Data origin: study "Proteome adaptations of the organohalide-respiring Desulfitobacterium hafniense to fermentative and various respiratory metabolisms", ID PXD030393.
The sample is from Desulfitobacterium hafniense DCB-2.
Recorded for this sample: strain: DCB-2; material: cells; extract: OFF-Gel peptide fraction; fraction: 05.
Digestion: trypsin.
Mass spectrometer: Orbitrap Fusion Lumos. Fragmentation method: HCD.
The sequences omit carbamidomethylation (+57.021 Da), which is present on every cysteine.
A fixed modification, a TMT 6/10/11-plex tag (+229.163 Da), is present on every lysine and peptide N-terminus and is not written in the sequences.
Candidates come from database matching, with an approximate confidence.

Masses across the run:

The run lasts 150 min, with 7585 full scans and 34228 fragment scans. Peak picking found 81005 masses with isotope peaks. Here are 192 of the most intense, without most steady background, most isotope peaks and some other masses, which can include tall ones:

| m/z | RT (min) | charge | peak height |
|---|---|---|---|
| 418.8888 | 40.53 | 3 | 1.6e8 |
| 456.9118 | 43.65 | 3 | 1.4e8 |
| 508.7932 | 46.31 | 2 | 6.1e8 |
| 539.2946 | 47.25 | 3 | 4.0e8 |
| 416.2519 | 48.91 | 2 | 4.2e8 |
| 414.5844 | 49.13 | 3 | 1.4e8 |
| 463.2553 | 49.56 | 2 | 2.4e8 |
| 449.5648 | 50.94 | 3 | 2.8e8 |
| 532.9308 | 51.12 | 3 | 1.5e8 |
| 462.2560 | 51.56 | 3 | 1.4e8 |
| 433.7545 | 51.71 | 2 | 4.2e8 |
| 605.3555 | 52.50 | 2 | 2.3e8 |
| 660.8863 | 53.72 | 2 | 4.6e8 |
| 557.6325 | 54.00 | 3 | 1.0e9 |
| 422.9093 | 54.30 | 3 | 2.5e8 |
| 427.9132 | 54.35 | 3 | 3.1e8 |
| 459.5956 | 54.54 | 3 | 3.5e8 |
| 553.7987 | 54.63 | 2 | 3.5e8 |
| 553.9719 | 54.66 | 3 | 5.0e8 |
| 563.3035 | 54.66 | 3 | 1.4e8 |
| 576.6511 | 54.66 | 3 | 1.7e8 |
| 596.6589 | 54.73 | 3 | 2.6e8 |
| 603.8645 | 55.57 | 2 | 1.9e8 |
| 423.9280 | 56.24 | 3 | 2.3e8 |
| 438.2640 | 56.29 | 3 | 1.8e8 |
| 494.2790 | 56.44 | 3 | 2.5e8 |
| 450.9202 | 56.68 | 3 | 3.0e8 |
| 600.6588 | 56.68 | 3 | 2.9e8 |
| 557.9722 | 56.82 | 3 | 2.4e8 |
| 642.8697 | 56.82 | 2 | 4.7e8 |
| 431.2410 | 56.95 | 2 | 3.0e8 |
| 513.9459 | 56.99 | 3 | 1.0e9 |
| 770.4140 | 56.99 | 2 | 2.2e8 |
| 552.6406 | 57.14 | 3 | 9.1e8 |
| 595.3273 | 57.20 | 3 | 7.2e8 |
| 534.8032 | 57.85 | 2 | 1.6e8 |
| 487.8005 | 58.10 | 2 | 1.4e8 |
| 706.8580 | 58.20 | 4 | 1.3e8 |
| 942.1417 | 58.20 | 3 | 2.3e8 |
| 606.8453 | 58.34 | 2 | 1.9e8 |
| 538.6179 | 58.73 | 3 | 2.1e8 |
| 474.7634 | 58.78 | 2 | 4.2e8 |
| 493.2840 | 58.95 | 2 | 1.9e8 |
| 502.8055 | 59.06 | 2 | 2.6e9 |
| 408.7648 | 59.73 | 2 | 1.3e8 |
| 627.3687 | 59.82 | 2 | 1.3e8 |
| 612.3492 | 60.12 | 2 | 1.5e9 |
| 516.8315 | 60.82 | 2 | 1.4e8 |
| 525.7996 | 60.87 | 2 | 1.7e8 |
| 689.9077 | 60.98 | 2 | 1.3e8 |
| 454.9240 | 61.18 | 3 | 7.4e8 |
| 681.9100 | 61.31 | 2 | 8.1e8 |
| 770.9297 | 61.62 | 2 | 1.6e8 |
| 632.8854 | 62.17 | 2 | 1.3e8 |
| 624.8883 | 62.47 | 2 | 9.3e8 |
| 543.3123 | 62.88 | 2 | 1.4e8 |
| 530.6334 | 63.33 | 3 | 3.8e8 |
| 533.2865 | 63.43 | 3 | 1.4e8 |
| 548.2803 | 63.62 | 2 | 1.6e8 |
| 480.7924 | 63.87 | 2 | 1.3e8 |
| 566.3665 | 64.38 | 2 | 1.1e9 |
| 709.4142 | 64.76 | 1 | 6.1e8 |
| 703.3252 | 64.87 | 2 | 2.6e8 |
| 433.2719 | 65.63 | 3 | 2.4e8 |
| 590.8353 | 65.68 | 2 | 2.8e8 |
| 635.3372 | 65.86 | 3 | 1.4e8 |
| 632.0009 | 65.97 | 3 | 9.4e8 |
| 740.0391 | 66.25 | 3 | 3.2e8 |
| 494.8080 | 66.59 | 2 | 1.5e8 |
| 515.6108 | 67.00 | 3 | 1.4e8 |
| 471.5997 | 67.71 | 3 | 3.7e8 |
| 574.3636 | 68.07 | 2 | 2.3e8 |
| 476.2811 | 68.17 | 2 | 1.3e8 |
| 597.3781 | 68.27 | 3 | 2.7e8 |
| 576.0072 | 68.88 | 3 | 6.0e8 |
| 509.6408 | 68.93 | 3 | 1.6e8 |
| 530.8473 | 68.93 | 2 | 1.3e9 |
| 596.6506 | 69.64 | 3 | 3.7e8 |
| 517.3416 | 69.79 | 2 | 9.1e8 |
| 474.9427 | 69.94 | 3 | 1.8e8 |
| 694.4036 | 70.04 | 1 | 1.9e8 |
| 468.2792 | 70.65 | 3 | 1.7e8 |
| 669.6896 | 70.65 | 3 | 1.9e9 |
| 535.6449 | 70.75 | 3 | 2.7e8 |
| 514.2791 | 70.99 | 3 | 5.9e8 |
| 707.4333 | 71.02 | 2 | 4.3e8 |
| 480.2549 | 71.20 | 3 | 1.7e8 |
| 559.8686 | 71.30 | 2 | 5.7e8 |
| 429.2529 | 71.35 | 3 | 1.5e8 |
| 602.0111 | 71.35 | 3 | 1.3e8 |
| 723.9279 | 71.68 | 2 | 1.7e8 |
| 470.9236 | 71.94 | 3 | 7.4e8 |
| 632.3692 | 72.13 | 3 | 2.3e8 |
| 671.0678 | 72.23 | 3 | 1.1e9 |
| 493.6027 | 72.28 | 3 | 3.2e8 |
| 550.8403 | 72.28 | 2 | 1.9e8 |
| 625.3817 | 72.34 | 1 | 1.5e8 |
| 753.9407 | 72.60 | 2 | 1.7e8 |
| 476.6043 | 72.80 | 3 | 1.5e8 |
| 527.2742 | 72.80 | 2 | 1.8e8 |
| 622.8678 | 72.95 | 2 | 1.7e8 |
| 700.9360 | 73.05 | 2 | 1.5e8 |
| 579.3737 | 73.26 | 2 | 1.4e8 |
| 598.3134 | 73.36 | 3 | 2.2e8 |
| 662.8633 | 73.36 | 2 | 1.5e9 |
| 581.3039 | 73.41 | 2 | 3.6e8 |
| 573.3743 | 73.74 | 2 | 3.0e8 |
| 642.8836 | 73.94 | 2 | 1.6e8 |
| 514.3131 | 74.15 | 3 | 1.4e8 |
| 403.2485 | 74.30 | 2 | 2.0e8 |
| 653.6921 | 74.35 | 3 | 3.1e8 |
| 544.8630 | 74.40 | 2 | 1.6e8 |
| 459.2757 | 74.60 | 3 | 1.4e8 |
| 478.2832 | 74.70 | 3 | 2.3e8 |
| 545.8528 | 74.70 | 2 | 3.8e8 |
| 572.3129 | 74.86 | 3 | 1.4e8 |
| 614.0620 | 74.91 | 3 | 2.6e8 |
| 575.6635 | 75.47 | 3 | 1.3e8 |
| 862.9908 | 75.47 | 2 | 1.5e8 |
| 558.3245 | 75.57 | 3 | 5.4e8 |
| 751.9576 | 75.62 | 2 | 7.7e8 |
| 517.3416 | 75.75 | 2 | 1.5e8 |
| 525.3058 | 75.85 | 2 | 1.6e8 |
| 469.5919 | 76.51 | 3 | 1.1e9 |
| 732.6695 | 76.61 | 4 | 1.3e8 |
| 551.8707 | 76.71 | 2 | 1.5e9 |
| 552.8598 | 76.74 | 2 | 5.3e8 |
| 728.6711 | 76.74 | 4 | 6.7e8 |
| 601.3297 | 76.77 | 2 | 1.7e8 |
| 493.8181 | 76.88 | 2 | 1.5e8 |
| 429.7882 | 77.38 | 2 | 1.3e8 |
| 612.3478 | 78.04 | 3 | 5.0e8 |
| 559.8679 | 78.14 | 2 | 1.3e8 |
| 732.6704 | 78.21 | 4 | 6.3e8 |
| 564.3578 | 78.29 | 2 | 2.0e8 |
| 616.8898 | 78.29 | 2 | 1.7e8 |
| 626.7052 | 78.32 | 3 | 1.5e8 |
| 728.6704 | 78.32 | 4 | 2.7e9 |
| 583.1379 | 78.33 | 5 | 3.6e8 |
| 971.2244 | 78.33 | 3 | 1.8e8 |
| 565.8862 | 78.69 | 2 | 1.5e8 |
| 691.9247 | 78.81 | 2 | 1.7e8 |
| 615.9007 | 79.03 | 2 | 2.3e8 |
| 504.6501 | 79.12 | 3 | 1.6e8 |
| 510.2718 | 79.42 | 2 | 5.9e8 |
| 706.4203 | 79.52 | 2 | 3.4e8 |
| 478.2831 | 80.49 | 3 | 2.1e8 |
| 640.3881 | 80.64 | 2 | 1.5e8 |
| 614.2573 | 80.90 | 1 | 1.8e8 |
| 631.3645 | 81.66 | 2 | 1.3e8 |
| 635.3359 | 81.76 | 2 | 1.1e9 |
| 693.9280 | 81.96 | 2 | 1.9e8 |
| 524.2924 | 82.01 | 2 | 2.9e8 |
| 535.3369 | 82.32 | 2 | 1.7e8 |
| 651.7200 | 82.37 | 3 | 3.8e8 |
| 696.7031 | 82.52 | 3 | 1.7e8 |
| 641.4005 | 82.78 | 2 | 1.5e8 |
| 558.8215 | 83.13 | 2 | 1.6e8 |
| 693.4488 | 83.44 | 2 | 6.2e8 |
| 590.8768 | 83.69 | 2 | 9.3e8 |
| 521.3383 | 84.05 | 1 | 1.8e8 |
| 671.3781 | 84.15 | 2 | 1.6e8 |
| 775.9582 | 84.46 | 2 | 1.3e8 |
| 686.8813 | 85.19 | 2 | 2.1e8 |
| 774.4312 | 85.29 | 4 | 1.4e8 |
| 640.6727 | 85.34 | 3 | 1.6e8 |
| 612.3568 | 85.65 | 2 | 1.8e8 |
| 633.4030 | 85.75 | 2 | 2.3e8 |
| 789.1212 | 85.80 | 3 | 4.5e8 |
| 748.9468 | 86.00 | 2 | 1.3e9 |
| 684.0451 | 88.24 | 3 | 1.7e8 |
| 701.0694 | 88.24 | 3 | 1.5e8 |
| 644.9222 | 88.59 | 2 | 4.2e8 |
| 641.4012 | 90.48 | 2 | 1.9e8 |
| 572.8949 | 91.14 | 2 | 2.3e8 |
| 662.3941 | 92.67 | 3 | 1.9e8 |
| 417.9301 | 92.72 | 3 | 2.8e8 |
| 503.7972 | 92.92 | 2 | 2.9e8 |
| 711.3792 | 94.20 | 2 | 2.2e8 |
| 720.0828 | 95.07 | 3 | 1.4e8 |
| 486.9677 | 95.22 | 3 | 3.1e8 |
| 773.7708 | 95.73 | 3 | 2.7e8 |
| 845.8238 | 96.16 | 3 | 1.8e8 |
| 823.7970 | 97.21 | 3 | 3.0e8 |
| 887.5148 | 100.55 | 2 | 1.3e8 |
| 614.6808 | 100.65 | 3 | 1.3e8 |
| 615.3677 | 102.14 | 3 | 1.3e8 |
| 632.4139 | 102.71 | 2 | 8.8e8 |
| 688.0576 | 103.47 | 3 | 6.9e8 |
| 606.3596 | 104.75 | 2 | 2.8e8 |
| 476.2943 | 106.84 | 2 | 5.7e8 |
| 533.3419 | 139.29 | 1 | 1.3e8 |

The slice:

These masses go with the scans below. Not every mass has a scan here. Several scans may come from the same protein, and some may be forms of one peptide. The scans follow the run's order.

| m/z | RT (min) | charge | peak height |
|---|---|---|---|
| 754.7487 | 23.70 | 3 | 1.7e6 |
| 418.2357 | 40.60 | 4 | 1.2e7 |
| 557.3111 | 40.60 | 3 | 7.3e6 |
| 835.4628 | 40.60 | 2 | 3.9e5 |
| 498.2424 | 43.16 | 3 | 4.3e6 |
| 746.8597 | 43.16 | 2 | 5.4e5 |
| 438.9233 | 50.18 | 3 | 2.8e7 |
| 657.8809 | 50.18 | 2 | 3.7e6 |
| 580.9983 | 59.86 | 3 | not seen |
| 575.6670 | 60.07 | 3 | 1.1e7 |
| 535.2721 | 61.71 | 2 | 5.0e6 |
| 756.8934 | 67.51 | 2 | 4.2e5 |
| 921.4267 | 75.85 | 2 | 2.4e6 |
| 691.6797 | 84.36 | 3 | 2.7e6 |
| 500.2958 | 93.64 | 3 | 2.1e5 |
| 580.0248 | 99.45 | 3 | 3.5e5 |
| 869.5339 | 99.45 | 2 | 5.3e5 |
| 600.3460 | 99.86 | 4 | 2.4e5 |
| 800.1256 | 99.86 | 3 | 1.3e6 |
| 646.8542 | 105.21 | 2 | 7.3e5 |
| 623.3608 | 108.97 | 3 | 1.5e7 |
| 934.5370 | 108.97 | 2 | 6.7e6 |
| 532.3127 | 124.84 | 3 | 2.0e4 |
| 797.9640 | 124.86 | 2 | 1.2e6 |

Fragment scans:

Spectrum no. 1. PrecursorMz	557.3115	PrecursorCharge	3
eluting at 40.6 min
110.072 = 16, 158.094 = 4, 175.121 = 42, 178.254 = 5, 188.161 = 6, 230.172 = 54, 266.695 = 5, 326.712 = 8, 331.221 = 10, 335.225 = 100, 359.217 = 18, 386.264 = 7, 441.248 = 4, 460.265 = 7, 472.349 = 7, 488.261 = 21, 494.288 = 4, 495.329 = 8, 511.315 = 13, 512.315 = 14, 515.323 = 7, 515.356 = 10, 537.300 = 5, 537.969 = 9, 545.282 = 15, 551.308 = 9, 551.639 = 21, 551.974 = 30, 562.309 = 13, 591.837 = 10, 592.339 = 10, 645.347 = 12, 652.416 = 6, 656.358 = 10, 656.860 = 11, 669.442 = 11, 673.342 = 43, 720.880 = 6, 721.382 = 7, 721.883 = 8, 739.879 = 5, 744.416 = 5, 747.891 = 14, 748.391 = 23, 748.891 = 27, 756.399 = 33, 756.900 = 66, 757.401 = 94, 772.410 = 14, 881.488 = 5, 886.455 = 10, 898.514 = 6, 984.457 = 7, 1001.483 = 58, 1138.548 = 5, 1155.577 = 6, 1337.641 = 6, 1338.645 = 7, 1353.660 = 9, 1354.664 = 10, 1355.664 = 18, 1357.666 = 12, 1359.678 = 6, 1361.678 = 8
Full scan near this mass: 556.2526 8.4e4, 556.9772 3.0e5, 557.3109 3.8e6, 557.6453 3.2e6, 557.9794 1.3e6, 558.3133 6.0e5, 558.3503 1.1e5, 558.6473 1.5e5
ID: EEGQVNDHKR (99%)
Peak labels: immonium H 110.072; y1-17 158.094; y1 175.121; tag ion 230.172; y2(2+) 266.695; y3-17(2+) 326.712; a1 331.221; y3(2+) 335.225; b1 359.217; y5-17(2+) 441.248; a2 460.265; b2 488.261; int HK 495.329; y2-17 515.356; b3 545.282; precursor-18(3+) 551.308; precursor-17(3+) 551.639; precursor-17(3+) isotope 551.974; y8(2+) 591.837; y8(2+) isotope 592.339; a4 645.347; y3-17 652.416; y9(2+) 656.358; y9(2+) isotope 656.860; y3 669.442; b4 673.342; a5 744.416; b5 772.410; y5-17 881.488; b6 886.455; y5 898.514; b7-17 984.457; b7 1001.483; b8 1138.548

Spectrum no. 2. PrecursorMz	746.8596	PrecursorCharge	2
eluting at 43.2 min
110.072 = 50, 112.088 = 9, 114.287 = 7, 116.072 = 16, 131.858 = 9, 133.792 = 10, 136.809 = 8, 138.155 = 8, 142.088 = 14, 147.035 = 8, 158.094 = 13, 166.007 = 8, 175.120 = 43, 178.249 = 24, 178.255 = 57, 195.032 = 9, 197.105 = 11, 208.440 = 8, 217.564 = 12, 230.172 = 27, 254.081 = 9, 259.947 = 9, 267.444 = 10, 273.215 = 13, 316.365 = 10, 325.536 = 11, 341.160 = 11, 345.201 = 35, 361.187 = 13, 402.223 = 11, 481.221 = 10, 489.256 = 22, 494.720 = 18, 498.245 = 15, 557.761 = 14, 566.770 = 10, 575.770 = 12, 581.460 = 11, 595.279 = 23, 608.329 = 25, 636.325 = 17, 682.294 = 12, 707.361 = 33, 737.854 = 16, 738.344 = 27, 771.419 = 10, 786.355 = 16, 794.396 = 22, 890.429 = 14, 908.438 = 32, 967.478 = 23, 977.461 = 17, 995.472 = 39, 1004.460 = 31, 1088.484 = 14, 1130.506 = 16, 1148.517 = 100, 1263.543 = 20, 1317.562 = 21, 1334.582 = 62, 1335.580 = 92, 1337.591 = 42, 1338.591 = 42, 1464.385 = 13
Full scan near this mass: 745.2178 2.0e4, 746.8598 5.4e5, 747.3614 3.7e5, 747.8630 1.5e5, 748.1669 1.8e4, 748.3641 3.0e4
ID: DGSFASNSHGER (99%)
Peak labels: immonium H 110.072; immonium R-17 112.088; y1-17 158.094; y1 175.120; tag ion 230.172; y6-18(2+) 341.160; b1 345.201; y3 361.187; b2 402.223; y4-17 481.221; b3 489.256; y4 498.245; b9-18(2+) 557.761; b9(2+) 566.770; b10(2+) 595.279; a4 608.329; b4 636.325; y6-17 682.294; b5 707.361; precursor-18(2+) 737.854; precursor-17(2+) 738.344; y7 786.355; b6 794.396; b7-18 890.429; b7 908.438; a8 967.478; b8-18 977.461; b8 995.472; y9 1004.460; y11-18 1130.506; y11 1148.517

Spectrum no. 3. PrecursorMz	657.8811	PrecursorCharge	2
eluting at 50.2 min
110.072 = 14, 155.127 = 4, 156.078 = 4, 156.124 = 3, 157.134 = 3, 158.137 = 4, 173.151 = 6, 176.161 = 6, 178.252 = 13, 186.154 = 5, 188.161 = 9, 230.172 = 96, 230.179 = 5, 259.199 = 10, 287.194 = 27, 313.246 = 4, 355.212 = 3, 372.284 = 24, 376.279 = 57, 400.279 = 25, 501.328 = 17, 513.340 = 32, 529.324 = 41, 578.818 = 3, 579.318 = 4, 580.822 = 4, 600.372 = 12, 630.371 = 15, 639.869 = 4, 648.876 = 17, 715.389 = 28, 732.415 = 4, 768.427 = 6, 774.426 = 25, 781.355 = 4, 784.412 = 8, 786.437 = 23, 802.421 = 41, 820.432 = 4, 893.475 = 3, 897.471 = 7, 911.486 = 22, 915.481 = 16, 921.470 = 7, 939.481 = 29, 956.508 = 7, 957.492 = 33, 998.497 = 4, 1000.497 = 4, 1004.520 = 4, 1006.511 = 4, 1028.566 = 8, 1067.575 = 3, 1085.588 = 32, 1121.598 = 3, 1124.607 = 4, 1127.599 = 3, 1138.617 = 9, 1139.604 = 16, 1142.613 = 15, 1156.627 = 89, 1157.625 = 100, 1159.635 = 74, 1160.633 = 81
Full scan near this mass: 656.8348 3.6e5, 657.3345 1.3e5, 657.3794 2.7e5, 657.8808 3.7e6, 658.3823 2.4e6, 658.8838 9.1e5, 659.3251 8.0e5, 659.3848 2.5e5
ID: GLEEGSHK (99%)
Peak labels: immonium H 110.072; tag ion 230.172; a1 259.199; b1 287.194; a2 372.284; y1 376.279; b2 400.279; a3 501.328; y2 513.340; b3 529.324; y3 600.372; precursor-18(2+) 648.876; b5 715.389; y5-18 768.427; a6 774.426; b6-18 784.412; y5 786.437; b6 802.421; y6-18 897.471; a7 911.486; y6 915.481; b7-18 921.470; b7 939.481; y7 1028.566

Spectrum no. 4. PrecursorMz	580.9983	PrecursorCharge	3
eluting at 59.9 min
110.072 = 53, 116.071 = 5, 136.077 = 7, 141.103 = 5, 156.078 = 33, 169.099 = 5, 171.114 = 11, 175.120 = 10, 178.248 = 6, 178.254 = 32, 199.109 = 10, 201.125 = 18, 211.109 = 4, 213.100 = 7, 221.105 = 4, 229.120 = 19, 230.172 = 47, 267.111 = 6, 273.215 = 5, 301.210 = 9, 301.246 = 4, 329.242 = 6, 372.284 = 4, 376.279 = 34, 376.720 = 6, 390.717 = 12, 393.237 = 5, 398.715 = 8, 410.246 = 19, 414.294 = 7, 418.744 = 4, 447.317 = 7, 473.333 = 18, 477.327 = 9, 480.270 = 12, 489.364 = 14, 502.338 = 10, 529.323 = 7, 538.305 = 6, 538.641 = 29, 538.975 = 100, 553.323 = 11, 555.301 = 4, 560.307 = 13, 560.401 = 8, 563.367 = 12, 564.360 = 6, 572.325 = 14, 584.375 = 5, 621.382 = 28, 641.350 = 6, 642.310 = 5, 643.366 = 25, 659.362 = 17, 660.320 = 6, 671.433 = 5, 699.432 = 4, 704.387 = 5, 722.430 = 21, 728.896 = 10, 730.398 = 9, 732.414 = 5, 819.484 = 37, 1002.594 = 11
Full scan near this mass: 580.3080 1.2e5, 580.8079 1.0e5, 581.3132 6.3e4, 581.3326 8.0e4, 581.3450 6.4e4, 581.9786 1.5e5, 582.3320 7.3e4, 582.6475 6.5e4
ID: unassigned

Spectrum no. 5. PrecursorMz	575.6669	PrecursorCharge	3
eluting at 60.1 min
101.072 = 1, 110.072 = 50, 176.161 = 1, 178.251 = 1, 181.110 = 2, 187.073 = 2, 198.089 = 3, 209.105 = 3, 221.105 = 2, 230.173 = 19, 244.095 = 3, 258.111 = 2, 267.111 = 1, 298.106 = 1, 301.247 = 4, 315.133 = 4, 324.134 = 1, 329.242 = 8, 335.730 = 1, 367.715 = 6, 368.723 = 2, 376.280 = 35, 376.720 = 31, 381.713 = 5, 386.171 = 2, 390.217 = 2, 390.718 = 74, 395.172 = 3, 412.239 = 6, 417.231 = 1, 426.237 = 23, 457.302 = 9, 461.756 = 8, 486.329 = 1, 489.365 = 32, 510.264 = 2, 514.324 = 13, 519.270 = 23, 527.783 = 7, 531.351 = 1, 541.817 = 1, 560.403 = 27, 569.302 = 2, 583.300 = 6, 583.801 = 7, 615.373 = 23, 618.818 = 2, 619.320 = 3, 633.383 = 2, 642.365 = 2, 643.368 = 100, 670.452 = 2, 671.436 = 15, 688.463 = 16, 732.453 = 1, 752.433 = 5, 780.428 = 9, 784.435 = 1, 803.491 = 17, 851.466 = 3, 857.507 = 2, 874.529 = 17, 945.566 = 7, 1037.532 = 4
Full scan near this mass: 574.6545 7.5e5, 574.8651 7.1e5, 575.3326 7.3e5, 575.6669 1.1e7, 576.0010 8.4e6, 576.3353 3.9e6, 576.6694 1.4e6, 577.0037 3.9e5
ID: VQGEHAADQALK (99%)
Peak labels: immonium Q 101.072; immonium H 110.072; int HA-28 181.110; int GE 187.073; int HA 209.105; tag ion 230.173; int DQ 244.095; int AAD 258.111; int EH 267.111; a1 301.247; int QGE 315.133; int GEH 324.134; b1 329.242; y1 376.280; b5-18(2+) 381.713; int AADQ 386.171; b5(2+) 390.718; int GEHA 395.172; b6-18(2+) 417.231; b6(2+) 426.237; b2 457.302; b7(2+) 461.756; a3 486.329; y2 489.365; b8-18(2+) 510.264; b3 514.324; b8(2+) 519.270; y8(2+) 541.817; y3 560.403; b9(2+) 583.300; b9(2+) isotope 583.801; a4 615.373; b10(2+) 618.818; b10(2+) isotope 619.320; b4 643.368; y4-18 670.452; y4-17 671.436; y4 688.463; a5 752.433; b5 780.428; y5 803.491; b6 851.466; y6-17 857.507; y6 874.529; y7 945.566; b8 1037.532

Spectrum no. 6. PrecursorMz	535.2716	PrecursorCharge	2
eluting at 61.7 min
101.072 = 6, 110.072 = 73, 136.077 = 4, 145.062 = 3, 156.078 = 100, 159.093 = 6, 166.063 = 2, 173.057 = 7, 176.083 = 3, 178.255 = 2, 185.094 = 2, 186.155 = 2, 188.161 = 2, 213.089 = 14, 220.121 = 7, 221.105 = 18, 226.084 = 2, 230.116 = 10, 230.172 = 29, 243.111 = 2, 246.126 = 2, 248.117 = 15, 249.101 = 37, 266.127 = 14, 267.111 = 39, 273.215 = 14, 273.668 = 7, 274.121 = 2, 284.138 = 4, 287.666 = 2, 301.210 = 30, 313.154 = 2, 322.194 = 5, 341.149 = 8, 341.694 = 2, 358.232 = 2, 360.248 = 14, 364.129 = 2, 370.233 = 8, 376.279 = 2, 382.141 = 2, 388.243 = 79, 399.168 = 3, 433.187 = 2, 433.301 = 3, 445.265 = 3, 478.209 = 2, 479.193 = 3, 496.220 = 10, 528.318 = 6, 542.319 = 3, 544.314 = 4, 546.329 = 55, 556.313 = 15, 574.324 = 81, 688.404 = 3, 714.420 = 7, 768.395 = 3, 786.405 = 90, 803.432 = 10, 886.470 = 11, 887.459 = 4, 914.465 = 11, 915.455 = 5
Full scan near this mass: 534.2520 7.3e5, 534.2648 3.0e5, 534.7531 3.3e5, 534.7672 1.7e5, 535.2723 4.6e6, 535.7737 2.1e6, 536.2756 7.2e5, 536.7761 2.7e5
ID: ASWPDQH (99%)
Peak labels: immonium Q 101.072; immonium H 110.072; y1 156.078; immonium W 159.093; int PD-28 185.094; int PD 213.089; tag ion 230.172; int SW-28 246.126; y2-18 266.127; y2-17 267.111; a1 273.215; int SW 274.121; y2 284.138; b1 301.210; int PDQ 341.149; a2 360.248; b2-18 370.233; y3-17 382.141; b2 388.243; y3 399.168; y4-18 478.209; y4-17 479.193; y4 496.220; a3 546.329; b3-18 556.313; b3 574.324; b5-18 768.395; b5 786.405; a6 886.470; b6 914.465

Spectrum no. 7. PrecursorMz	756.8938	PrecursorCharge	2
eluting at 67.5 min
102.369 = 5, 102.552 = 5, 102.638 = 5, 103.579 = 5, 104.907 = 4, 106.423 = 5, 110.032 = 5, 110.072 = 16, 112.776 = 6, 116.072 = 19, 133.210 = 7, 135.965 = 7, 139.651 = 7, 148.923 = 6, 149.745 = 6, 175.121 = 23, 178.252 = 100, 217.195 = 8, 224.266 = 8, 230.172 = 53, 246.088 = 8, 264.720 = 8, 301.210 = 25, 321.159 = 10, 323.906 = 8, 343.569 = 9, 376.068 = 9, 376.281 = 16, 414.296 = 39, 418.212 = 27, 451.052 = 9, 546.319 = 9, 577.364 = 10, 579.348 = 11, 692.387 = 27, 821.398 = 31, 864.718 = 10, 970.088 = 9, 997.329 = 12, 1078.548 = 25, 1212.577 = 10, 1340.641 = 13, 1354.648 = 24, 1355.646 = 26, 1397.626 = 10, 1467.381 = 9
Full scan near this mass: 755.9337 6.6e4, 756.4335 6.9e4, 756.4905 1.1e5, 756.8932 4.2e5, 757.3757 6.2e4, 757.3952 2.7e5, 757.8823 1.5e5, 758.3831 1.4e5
ID: ALYDQSGNPYR (99%)
Peak labels: y1 175.121; tag ion 230.172; b1 301.210; y2-17 321.159; b2 414.296; y3-17 418.212; b3 577.364; b4 692.387; y7 821.398; b8 1078.548; y10 1212.577

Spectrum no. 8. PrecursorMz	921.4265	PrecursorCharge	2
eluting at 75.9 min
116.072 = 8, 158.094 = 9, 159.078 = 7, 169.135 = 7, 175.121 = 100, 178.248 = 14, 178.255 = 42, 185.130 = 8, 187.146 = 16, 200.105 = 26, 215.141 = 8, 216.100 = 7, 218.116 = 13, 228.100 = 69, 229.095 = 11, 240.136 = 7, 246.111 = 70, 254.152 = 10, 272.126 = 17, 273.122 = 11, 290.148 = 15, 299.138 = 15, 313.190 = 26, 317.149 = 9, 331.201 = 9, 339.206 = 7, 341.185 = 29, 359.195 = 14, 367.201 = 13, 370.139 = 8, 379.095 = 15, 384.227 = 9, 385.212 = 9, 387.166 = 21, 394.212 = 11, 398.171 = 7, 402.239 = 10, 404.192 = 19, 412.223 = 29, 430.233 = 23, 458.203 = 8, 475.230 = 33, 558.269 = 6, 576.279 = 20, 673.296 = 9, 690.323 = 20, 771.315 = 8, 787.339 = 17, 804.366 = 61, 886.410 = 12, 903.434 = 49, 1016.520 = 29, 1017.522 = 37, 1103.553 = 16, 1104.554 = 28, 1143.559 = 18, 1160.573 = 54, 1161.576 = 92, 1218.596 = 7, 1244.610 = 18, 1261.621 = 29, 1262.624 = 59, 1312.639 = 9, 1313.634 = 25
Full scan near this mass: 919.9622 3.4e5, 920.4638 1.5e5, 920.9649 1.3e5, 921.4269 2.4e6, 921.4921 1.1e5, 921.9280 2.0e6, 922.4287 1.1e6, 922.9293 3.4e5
ID: not identified

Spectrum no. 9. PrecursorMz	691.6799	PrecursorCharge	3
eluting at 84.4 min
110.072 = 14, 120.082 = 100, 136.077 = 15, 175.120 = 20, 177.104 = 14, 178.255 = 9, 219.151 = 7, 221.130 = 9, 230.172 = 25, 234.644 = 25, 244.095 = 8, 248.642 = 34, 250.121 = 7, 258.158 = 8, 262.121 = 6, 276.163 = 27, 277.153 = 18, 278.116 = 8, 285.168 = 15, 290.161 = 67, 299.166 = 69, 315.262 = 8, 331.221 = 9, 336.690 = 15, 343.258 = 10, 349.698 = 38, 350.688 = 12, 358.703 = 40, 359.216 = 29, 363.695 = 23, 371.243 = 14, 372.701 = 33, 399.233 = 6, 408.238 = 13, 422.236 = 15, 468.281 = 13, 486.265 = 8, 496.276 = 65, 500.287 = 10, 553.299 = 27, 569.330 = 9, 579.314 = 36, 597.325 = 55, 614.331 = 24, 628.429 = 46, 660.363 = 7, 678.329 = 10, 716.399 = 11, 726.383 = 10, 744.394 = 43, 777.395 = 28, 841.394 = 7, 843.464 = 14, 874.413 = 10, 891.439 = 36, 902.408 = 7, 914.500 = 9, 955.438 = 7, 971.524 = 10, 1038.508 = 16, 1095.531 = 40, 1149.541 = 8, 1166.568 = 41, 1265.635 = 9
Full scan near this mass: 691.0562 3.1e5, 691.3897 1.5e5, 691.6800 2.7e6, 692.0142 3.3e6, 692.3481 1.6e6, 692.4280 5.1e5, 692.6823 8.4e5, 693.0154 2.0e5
ID: EHTFVAGFNYNELM[Oxidation]R (99%)
Peak labels: immonium H 110.072; immonium F 120.082; immonium Y 136.077; y1 175.120; tag ion 230.172; int NE 244.095; b2(2+) 248.642; int NY-28 250.121; y2-64 258.158; int FN 262.121; int NY 278.116; b3-18(2+) 290.161; b3(2+) 299.166; a1 331.221; b1 359.216; b4-18(2+) 363.695; y3-64 371.243; b4(2+) 372.701; b5(2+) 422.236; a2 468.281; b7(2+) 486.265; b2 496.276; y4-64 500.287; a3 569.330; b3-18 579.314; b3 597.325; y5-64 614.331; y5 678.329; a4 716.399; b4-18 726.383; b4 744.394; y6-64 777.395; y6 841.394; b5 843.464; y7-64 891.439; b6 914.500; y7 955.438; b7 971.524; y8-64 1038.508; y9-64 1095.531; y10-64 1166.568; y11-64 1265.635

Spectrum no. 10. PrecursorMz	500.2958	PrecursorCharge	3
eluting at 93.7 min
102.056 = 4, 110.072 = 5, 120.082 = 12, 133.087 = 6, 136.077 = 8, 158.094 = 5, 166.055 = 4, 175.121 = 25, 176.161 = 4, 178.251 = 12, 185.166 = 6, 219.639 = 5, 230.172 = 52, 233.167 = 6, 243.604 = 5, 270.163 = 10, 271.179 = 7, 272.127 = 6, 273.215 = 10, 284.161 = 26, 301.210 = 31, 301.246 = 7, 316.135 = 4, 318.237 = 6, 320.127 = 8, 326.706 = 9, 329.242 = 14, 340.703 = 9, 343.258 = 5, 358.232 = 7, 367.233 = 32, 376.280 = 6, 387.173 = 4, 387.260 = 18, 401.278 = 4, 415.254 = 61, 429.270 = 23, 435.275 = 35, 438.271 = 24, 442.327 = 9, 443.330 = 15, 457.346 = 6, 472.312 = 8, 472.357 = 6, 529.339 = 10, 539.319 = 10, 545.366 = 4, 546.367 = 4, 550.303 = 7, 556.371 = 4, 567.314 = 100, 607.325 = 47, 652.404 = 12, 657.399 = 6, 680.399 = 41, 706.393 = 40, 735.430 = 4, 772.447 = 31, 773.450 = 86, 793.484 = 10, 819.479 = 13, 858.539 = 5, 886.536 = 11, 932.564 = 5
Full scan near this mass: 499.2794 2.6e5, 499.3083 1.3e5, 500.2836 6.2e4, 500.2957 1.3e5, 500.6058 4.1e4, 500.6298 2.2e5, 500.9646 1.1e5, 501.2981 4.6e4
ID: HAQ[Deamidated]ILVGDFLR (99%)
Peak labels: immonium H 110.072; immonium F 120.082; y1-17 158.094; y1 175.121; b2(2+) 219.639; tag ion 230.172; y2-17 271.179; int VGD 272.127; b3(2+) 284.161; int GDF 320.127; b4(2+) 340.703; b1 367.233; y3 435.275; b2 438.271; a3 539.319; y4 550.303; b3 567.314; y5 607.325; a4 652.404; b4 680.399; y6 706.393; b5 793.484; y7 819.479; y8 932.564

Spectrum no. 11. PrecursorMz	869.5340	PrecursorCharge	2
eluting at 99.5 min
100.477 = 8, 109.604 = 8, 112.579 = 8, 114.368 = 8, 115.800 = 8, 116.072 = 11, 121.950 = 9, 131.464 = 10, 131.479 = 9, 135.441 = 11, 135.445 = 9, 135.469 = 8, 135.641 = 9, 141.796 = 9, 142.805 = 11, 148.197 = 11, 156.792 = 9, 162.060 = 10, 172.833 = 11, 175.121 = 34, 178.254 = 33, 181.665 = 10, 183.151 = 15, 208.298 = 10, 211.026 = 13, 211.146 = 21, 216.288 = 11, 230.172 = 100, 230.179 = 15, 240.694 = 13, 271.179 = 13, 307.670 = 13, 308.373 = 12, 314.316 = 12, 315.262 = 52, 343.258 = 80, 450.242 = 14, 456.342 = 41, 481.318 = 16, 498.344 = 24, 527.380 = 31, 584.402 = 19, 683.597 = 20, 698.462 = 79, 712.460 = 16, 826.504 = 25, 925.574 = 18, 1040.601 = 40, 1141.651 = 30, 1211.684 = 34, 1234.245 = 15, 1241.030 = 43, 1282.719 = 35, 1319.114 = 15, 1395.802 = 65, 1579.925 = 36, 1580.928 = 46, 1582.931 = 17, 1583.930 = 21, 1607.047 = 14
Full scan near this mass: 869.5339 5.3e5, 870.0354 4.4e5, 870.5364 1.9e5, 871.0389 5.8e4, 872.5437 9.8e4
ID: ILAGQNVDTVPIIR (99%)
Peak labels: y1 175.121; int PI-28 183.151; int PI 211.146; tag ion 230.172; y2-17 271.179; a1 315.262; b1 343.258; b2 456.342; y4-17 481.318; y4 498.344; b3 527.380; b4 584.402; y6 698.462; b5 712.460; b6 826.504; b7 925.574; b8 1040.601; b9 1141.651; y11 1211.684; y12 1282.719; y13 1395.802

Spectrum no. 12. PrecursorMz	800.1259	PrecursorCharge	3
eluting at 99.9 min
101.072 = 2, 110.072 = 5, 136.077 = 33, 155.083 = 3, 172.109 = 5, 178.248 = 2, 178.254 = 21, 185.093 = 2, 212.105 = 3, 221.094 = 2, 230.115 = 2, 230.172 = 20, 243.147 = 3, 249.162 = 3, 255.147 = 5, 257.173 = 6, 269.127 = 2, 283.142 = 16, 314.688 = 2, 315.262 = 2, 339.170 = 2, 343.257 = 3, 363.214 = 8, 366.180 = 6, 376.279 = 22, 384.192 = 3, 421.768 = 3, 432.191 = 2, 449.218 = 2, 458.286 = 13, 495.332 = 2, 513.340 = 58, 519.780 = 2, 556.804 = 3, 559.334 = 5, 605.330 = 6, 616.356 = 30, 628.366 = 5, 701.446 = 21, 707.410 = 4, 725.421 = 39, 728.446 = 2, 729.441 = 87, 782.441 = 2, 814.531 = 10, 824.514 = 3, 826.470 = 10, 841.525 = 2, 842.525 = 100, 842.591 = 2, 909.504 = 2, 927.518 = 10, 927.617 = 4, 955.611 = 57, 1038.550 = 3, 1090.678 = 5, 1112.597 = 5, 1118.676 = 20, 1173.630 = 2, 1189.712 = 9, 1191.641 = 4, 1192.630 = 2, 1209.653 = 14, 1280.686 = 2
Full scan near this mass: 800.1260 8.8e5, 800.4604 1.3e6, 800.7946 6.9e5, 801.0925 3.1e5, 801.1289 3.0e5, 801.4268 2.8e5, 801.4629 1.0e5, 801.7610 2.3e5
ID: LDTGLLLYAPGQTTPDHK (99%)
Peak labels: immonium Q 101.072; immonium H 110.072; immonium Y 136.077; int PG 155.083; int QT-18 212.105; int QT 230.115; tag ion 230.172; y2(2+) 257.173; int PGQ 283.142; y3(2+) 314.688; a1 315.262; b1 343.257; y4(2+) 363.214; y1 376.279; int PGQT 384.192; b2 458.286; y2-18 495.332; y2 513.340; y7-17(2+) 519.780; y8(2+) 556.804; b3 559.334; y9(2+) 605.330; b4 616.356; y3 628.366; a5 701.446; y4-18 707.410; y4 725.421; b5 729.441; a6 814.531; b6-18 824.514; y5 826.470; b6 842.525; y6-18 909.504; y6 927.518; a7 927.617; b7 955.611; y7-17 1038.550; a8 1090.678; y8 1112.597; b8 1118.676; b9 1189.712; y9-18 1191.641; y9-17 1192.630; y9 1209.653; y10 1280.686

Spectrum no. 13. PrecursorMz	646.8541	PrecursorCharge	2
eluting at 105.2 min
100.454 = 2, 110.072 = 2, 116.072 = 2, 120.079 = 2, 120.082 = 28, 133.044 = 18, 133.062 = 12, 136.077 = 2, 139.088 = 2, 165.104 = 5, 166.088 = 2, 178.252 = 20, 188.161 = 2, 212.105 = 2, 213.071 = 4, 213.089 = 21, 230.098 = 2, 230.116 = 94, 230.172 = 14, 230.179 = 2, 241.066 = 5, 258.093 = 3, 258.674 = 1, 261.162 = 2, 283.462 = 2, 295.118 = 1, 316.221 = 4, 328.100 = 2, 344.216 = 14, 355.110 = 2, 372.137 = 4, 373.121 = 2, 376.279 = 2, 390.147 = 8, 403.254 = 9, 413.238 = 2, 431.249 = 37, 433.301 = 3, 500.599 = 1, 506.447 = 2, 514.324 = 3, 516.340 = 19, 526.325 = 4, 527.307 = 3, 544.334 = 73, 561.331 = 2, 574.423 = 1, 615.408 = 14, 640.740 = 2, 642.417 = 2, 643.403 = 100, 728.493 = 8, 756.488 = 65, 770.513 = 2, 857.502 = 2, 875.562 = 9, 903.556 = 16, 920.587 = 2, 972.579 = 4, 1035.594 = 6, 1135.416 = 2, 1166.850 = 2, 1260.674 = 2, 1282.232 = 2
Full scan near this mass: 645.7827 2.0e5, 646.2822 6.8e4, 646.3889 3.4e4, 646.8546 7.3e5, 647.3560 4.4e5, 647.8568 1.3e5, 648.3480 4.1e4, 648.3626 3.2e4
ID: NSLVLFCPN (99%)
Peak labels: immonium F 120.082; immonium C(cam) 133.044; y1 133.062; y2-18 212.105; y2-17 213.089; int CP-28 230.098; y2 230.116; tag ion 230.172; int CP 258.093; int LF 261.162; a1 316.221; b1 344.216; y3-18 372.137; y3-17 373.121; y3 390.147; a2 403.254; b2-18 413.238; b2 431.249; a3 516.340; b3-18 526.325; b3-17 527.307; b3 544.334; a4 615.408; b4 643.403; a5 728.493; b5 756.488; a6 875.562; b6 903.556

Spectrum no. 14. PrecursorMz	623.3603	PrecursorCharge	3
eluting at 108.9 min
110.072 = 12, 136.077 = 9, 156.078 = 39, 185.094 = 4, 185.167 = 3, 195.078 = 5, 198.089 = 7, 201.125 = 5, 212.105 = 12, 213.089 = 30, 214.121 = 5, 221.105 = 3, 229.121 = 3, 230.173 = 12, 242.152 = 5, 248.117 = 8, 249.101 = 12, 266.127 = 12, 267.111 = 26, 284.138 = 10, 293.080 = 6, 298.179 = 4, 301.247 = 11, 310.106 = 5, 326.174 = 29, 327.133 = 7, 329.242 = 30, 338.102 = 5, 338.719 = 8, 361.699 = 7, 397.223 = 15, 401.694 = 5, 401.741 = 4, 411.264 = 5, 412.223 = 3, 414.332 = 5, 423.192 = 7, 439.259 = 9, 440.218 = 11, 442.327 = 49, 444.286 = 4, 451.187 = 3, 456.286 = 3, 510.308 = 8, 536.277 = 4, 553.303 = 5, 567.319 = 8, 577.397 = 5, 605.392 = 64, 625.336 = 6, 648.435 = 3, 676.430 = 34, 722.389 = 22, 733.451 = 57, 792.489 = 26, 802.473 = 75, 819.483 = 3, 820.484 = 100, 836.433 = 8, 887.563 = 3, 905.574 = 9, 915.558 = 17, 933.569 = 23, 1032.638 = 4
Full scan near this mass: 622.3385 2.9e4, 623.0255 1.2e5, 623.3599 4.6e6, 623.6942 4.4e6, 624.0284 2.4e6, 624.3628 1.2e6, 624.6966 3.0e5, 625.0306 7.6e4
ID: VIYAGSLVNPDILQH (99%)
Peak labels: immonium H 110.072; immonium Y 136.077; y1 156.078; int PD-28 185.094; int SL 201.125; int NP 212.105; int PD 213.089; int VN 214.121; int DI 229.121; tag ion 230.173; int LQ 242.152; y2-18 266.127; y2-17 267.111; y2 284.138; a1 301.247; int PDI 326.174; int NPD 327.133; b1 329.242; y6(2+) 361.699; y3 397.223; a2 414.332; int PDIL 439.259; int NPDI 440.218; b2 442.327; y4 510.308; int PDILQ 567.319; a3 577.397; b3 605.392; y5 625.336; a4 648.435; b4 676.430; y6 722.389; b5 733.451; a6 792.489; b6-18 802.473; b6 820.484; y7 836.433; a7 905.574; b7-18 915.558; b7 933.569; b8 1032.638

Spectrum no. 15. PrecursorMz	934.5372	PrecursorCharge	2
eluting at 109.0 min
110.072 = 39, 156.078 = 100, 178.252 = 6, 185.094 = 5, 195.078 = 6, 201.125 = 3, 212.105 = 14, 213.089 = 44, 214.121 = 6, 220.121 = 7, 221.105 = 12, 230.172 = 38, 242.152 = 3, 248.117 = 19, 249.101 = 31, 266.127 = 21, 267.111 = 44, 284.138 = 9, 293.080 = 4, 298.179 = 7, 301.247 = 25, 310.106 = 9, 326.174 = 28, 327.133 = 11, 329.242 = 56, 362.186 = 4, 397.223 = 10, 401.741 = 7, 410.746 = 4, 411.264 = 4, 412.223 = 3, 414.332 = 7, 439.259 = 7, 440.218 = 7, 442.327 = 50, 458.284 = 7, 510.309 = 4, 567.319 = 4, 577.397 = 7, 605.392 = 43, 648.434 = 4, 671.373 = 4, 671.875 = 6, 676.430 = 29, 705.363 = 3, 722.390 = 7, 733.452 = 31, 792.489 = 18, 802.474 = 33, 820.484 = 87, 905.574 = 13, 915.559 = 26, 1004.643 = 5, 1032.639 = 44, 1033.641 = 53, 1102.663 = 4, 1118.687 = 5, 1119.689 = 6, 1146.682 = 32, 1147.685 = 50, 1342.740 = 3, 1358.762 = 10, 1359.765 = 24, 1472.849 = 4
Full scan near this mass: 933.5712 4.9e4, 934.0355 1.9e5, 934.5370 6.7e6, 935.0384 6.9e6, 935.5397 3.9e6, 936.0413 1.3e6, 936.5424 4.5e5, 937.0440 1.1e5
Same neutral mass as scan 14, in a different charge state and at about the same time. The peaks in common include that scan's b5, b6, b8, y1, y2, y3, y4 and y6.
ID: VIYAGSLVNPDILQH (99%)
Peak labels: immonium H 110.072; y1 156.078; int PD-28 185.094; int SL 201.125; int NP 212.105; int PD 213.089; int VN 214.121; tag ion 230.172; int LQ 242.152; y2-18 266.127; y2-17 267.111; y2 284.138; a1 301.247; int PDI 326.174; int NPD 327.133; b1 329.242; y3 397.223; a2 414.332; int PDIL 439.259; int NPDI 440.218; b2 442.327; y4 510.309; int PDILQ 567.319; a3 577.397; b3 605.392; a4 648.434; b4 676.430; y6-17 705.363; y6 722.390; b5 733.452; a6 792.489; b6-18 802.474; b6 820.484; b7-18 915.559; a8 1004.643; b8 1032.639; b8 isotope 1033.641; a9 1118.687; a9 isotope 1119.689; b9 1146.682; b11 1358.762

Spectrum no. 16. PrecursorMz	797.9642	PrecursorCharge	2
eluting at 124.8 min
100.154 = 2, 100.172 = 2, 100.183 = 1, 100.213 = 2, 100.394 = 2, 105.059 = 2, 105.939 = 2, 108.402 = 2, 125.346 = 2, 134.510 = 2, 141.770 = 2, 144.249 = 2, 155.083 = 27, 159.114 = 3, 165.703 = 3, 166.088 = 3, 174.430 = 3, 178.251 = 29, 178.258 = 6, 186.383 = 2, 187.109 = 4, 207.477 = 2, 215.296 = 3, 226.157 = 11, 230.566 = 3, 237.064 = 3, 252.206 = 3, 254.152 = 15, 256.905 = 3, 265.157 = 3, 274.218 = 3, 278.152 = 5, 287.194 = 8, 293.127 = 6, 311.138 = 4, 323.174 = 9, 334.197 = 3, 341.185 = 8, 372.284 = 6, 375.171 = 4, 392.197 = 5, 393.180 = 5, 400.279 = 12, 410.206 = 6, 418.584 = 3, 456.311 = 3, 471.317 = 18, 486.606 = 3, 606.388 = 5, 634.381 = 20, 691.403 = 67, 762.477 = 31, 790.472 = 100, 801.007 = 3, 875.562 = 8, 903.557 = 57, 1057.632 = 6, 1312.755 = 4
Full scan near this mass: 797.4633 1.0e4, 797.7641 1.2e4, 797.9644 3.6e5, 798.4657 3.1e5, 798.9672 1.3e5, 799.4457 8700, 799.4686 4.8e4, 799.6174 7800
ID: GIAYGVIPGVSSVF (99%)
Peak labels: int PG 155.083; int VS-28 159.114; y1 166.088; int VS 187.109; int PGV 254.152; y2 265.157; b1 287.194; int PGVS 341.185; a2 372.284; b2 400.279; b3 471.317; a4 606.388; b4 634.381; b5 691.403; a6 762.477; b6 790.472; a7 875.562; b7 903.557; b9 1057.632; b12-18 1312.755

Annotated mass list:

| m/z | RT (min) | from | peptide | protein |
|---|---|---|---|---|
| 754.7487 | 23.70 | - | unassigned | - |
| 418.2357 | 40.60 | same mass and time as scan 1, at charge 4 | EEGQVNDHKR | DnaA N-terminal domain-containing protein (B8FRB2) |
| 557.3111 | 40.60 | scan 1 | EEGQVNDHKR | DnaA N-terminal domain-containing protein (B8FRB2) |
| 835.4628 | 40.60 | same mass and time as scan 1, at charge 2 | EEGQVNDHKR | DnaA N-terminal domain-containing protein (B8FRB2) |
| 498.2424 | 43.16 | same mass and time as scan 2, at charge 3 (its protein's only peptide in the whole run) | DGSFASNSHGER | Transcriptional regulator, XRE family (B8FYC1) (rests on one peptide) |
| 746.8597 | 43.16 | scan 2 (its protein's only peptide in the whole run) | DGSFASNSHGER | Transcriptional regulator, XRE family (B8FYC1) (rests on one peptide) |
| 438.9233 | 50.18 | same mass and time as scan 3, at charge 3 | GLEEGSHK | gpsA |
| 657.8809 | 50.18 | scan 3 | GLEEGSHK | gpsA |
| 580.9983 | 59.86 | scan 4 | unassigned | - |
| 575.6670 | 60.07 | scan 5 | VQGEHAADQALK | Diguanylate cyclase/phosphodiesterase with PAS/PAC sensor(S) (B8FTB0) |
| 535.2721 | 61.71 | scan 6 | ASWPDQH | Precorrin-4 C11-methyltransferase (B8G236) |
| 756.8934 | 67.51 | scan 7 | ALYDQSGNPYR | Diguanylate cyclase/phosphodiesterase with PAS/PAC sensor(S) (B8FTB0) |
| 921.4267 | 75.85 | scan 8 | unassigned | - |
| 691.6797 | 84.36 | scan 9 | EHTFVAGFNYNELM[Oxidation]R | Diguanylate cyclase/phosphodiesterase with PAS/PAC sensor(S) (B8FTB0) |
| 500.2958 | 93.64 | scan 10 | HAQ[Deamidated]ILVGDFLR | Precorrin-4 C11-methyltransferase (B8G236) |
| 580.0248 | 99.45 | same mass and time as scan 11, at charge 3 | ILAGQNVDTVPIIR | Diguanylate cyclase/phosphodiesterase with PAS/PAC sensor(S) (B8FTB0) |
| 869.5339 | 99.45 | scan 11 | ILAGQNVDTVPIIR | Diguanylate cyclase/phosphodiesterase with PAS/PAC sensor(S) (B8FTB0) |
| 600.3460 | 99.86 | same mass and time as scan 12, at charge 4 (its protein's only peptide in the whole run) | LDTGLLLYAPGQTTPDHK | Cupin 2 conserved barrel domain protein (B8FPD2) (rests on one peptide) |
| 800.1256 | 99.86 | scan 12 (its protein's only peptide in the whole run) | LDTGLLLYAPGQTTPDHK | Cupin 2 conserved barrel domain protein (B8FPD2) (rests on one peptide) |
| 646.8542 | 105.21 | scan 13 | NSLVLFCPN | DnaA N-terminal domain-containing protein (B8FRB2) |
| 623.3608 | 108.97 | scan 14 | VIYAGSLVNPDILQH | Precorrin-4 C11-methyltransferase (B8G236) |
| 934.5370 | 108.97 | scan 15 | VIYAGSLVNPDILQH | Precorrin-4 C11-methyltransferase (B8G236) |
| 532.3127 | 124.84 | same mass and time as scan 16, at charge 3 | GIAYGVIPGVSSVF | Precorrin-4 C11-methyltransferase (B8G236) |
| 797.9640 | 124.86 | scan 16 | GIAYGVIPGVSSVF | Precorrin-4 C11-methyltransferase (B8G236) |

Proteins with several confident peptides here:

- Scans 1 and 13: 2 peptides of DnaA N-terminal domain-containing protein (Dhaf_1987, B8FRB2). These scans cover residues 47-55 and 88-97 of its 146 residues.
- Scans 5, 7, 9 and 11: 4 peptides of Diguanylate cyclase/phosphodiesterase with PAS/PAC sensor(S) (Dhaf_2313, B8FTB0). These scans cover residues 288-328 and 523-533 of its 981 residues.
- Scans 6, 10, 14, 15 and 16: 4 peptides of Precorrin-4 C11-methyltransferase (Dhaf_1298, B8G236). These scans cover residues 39-53, 110-123, 201-207 and 228-238 of its 261 residues.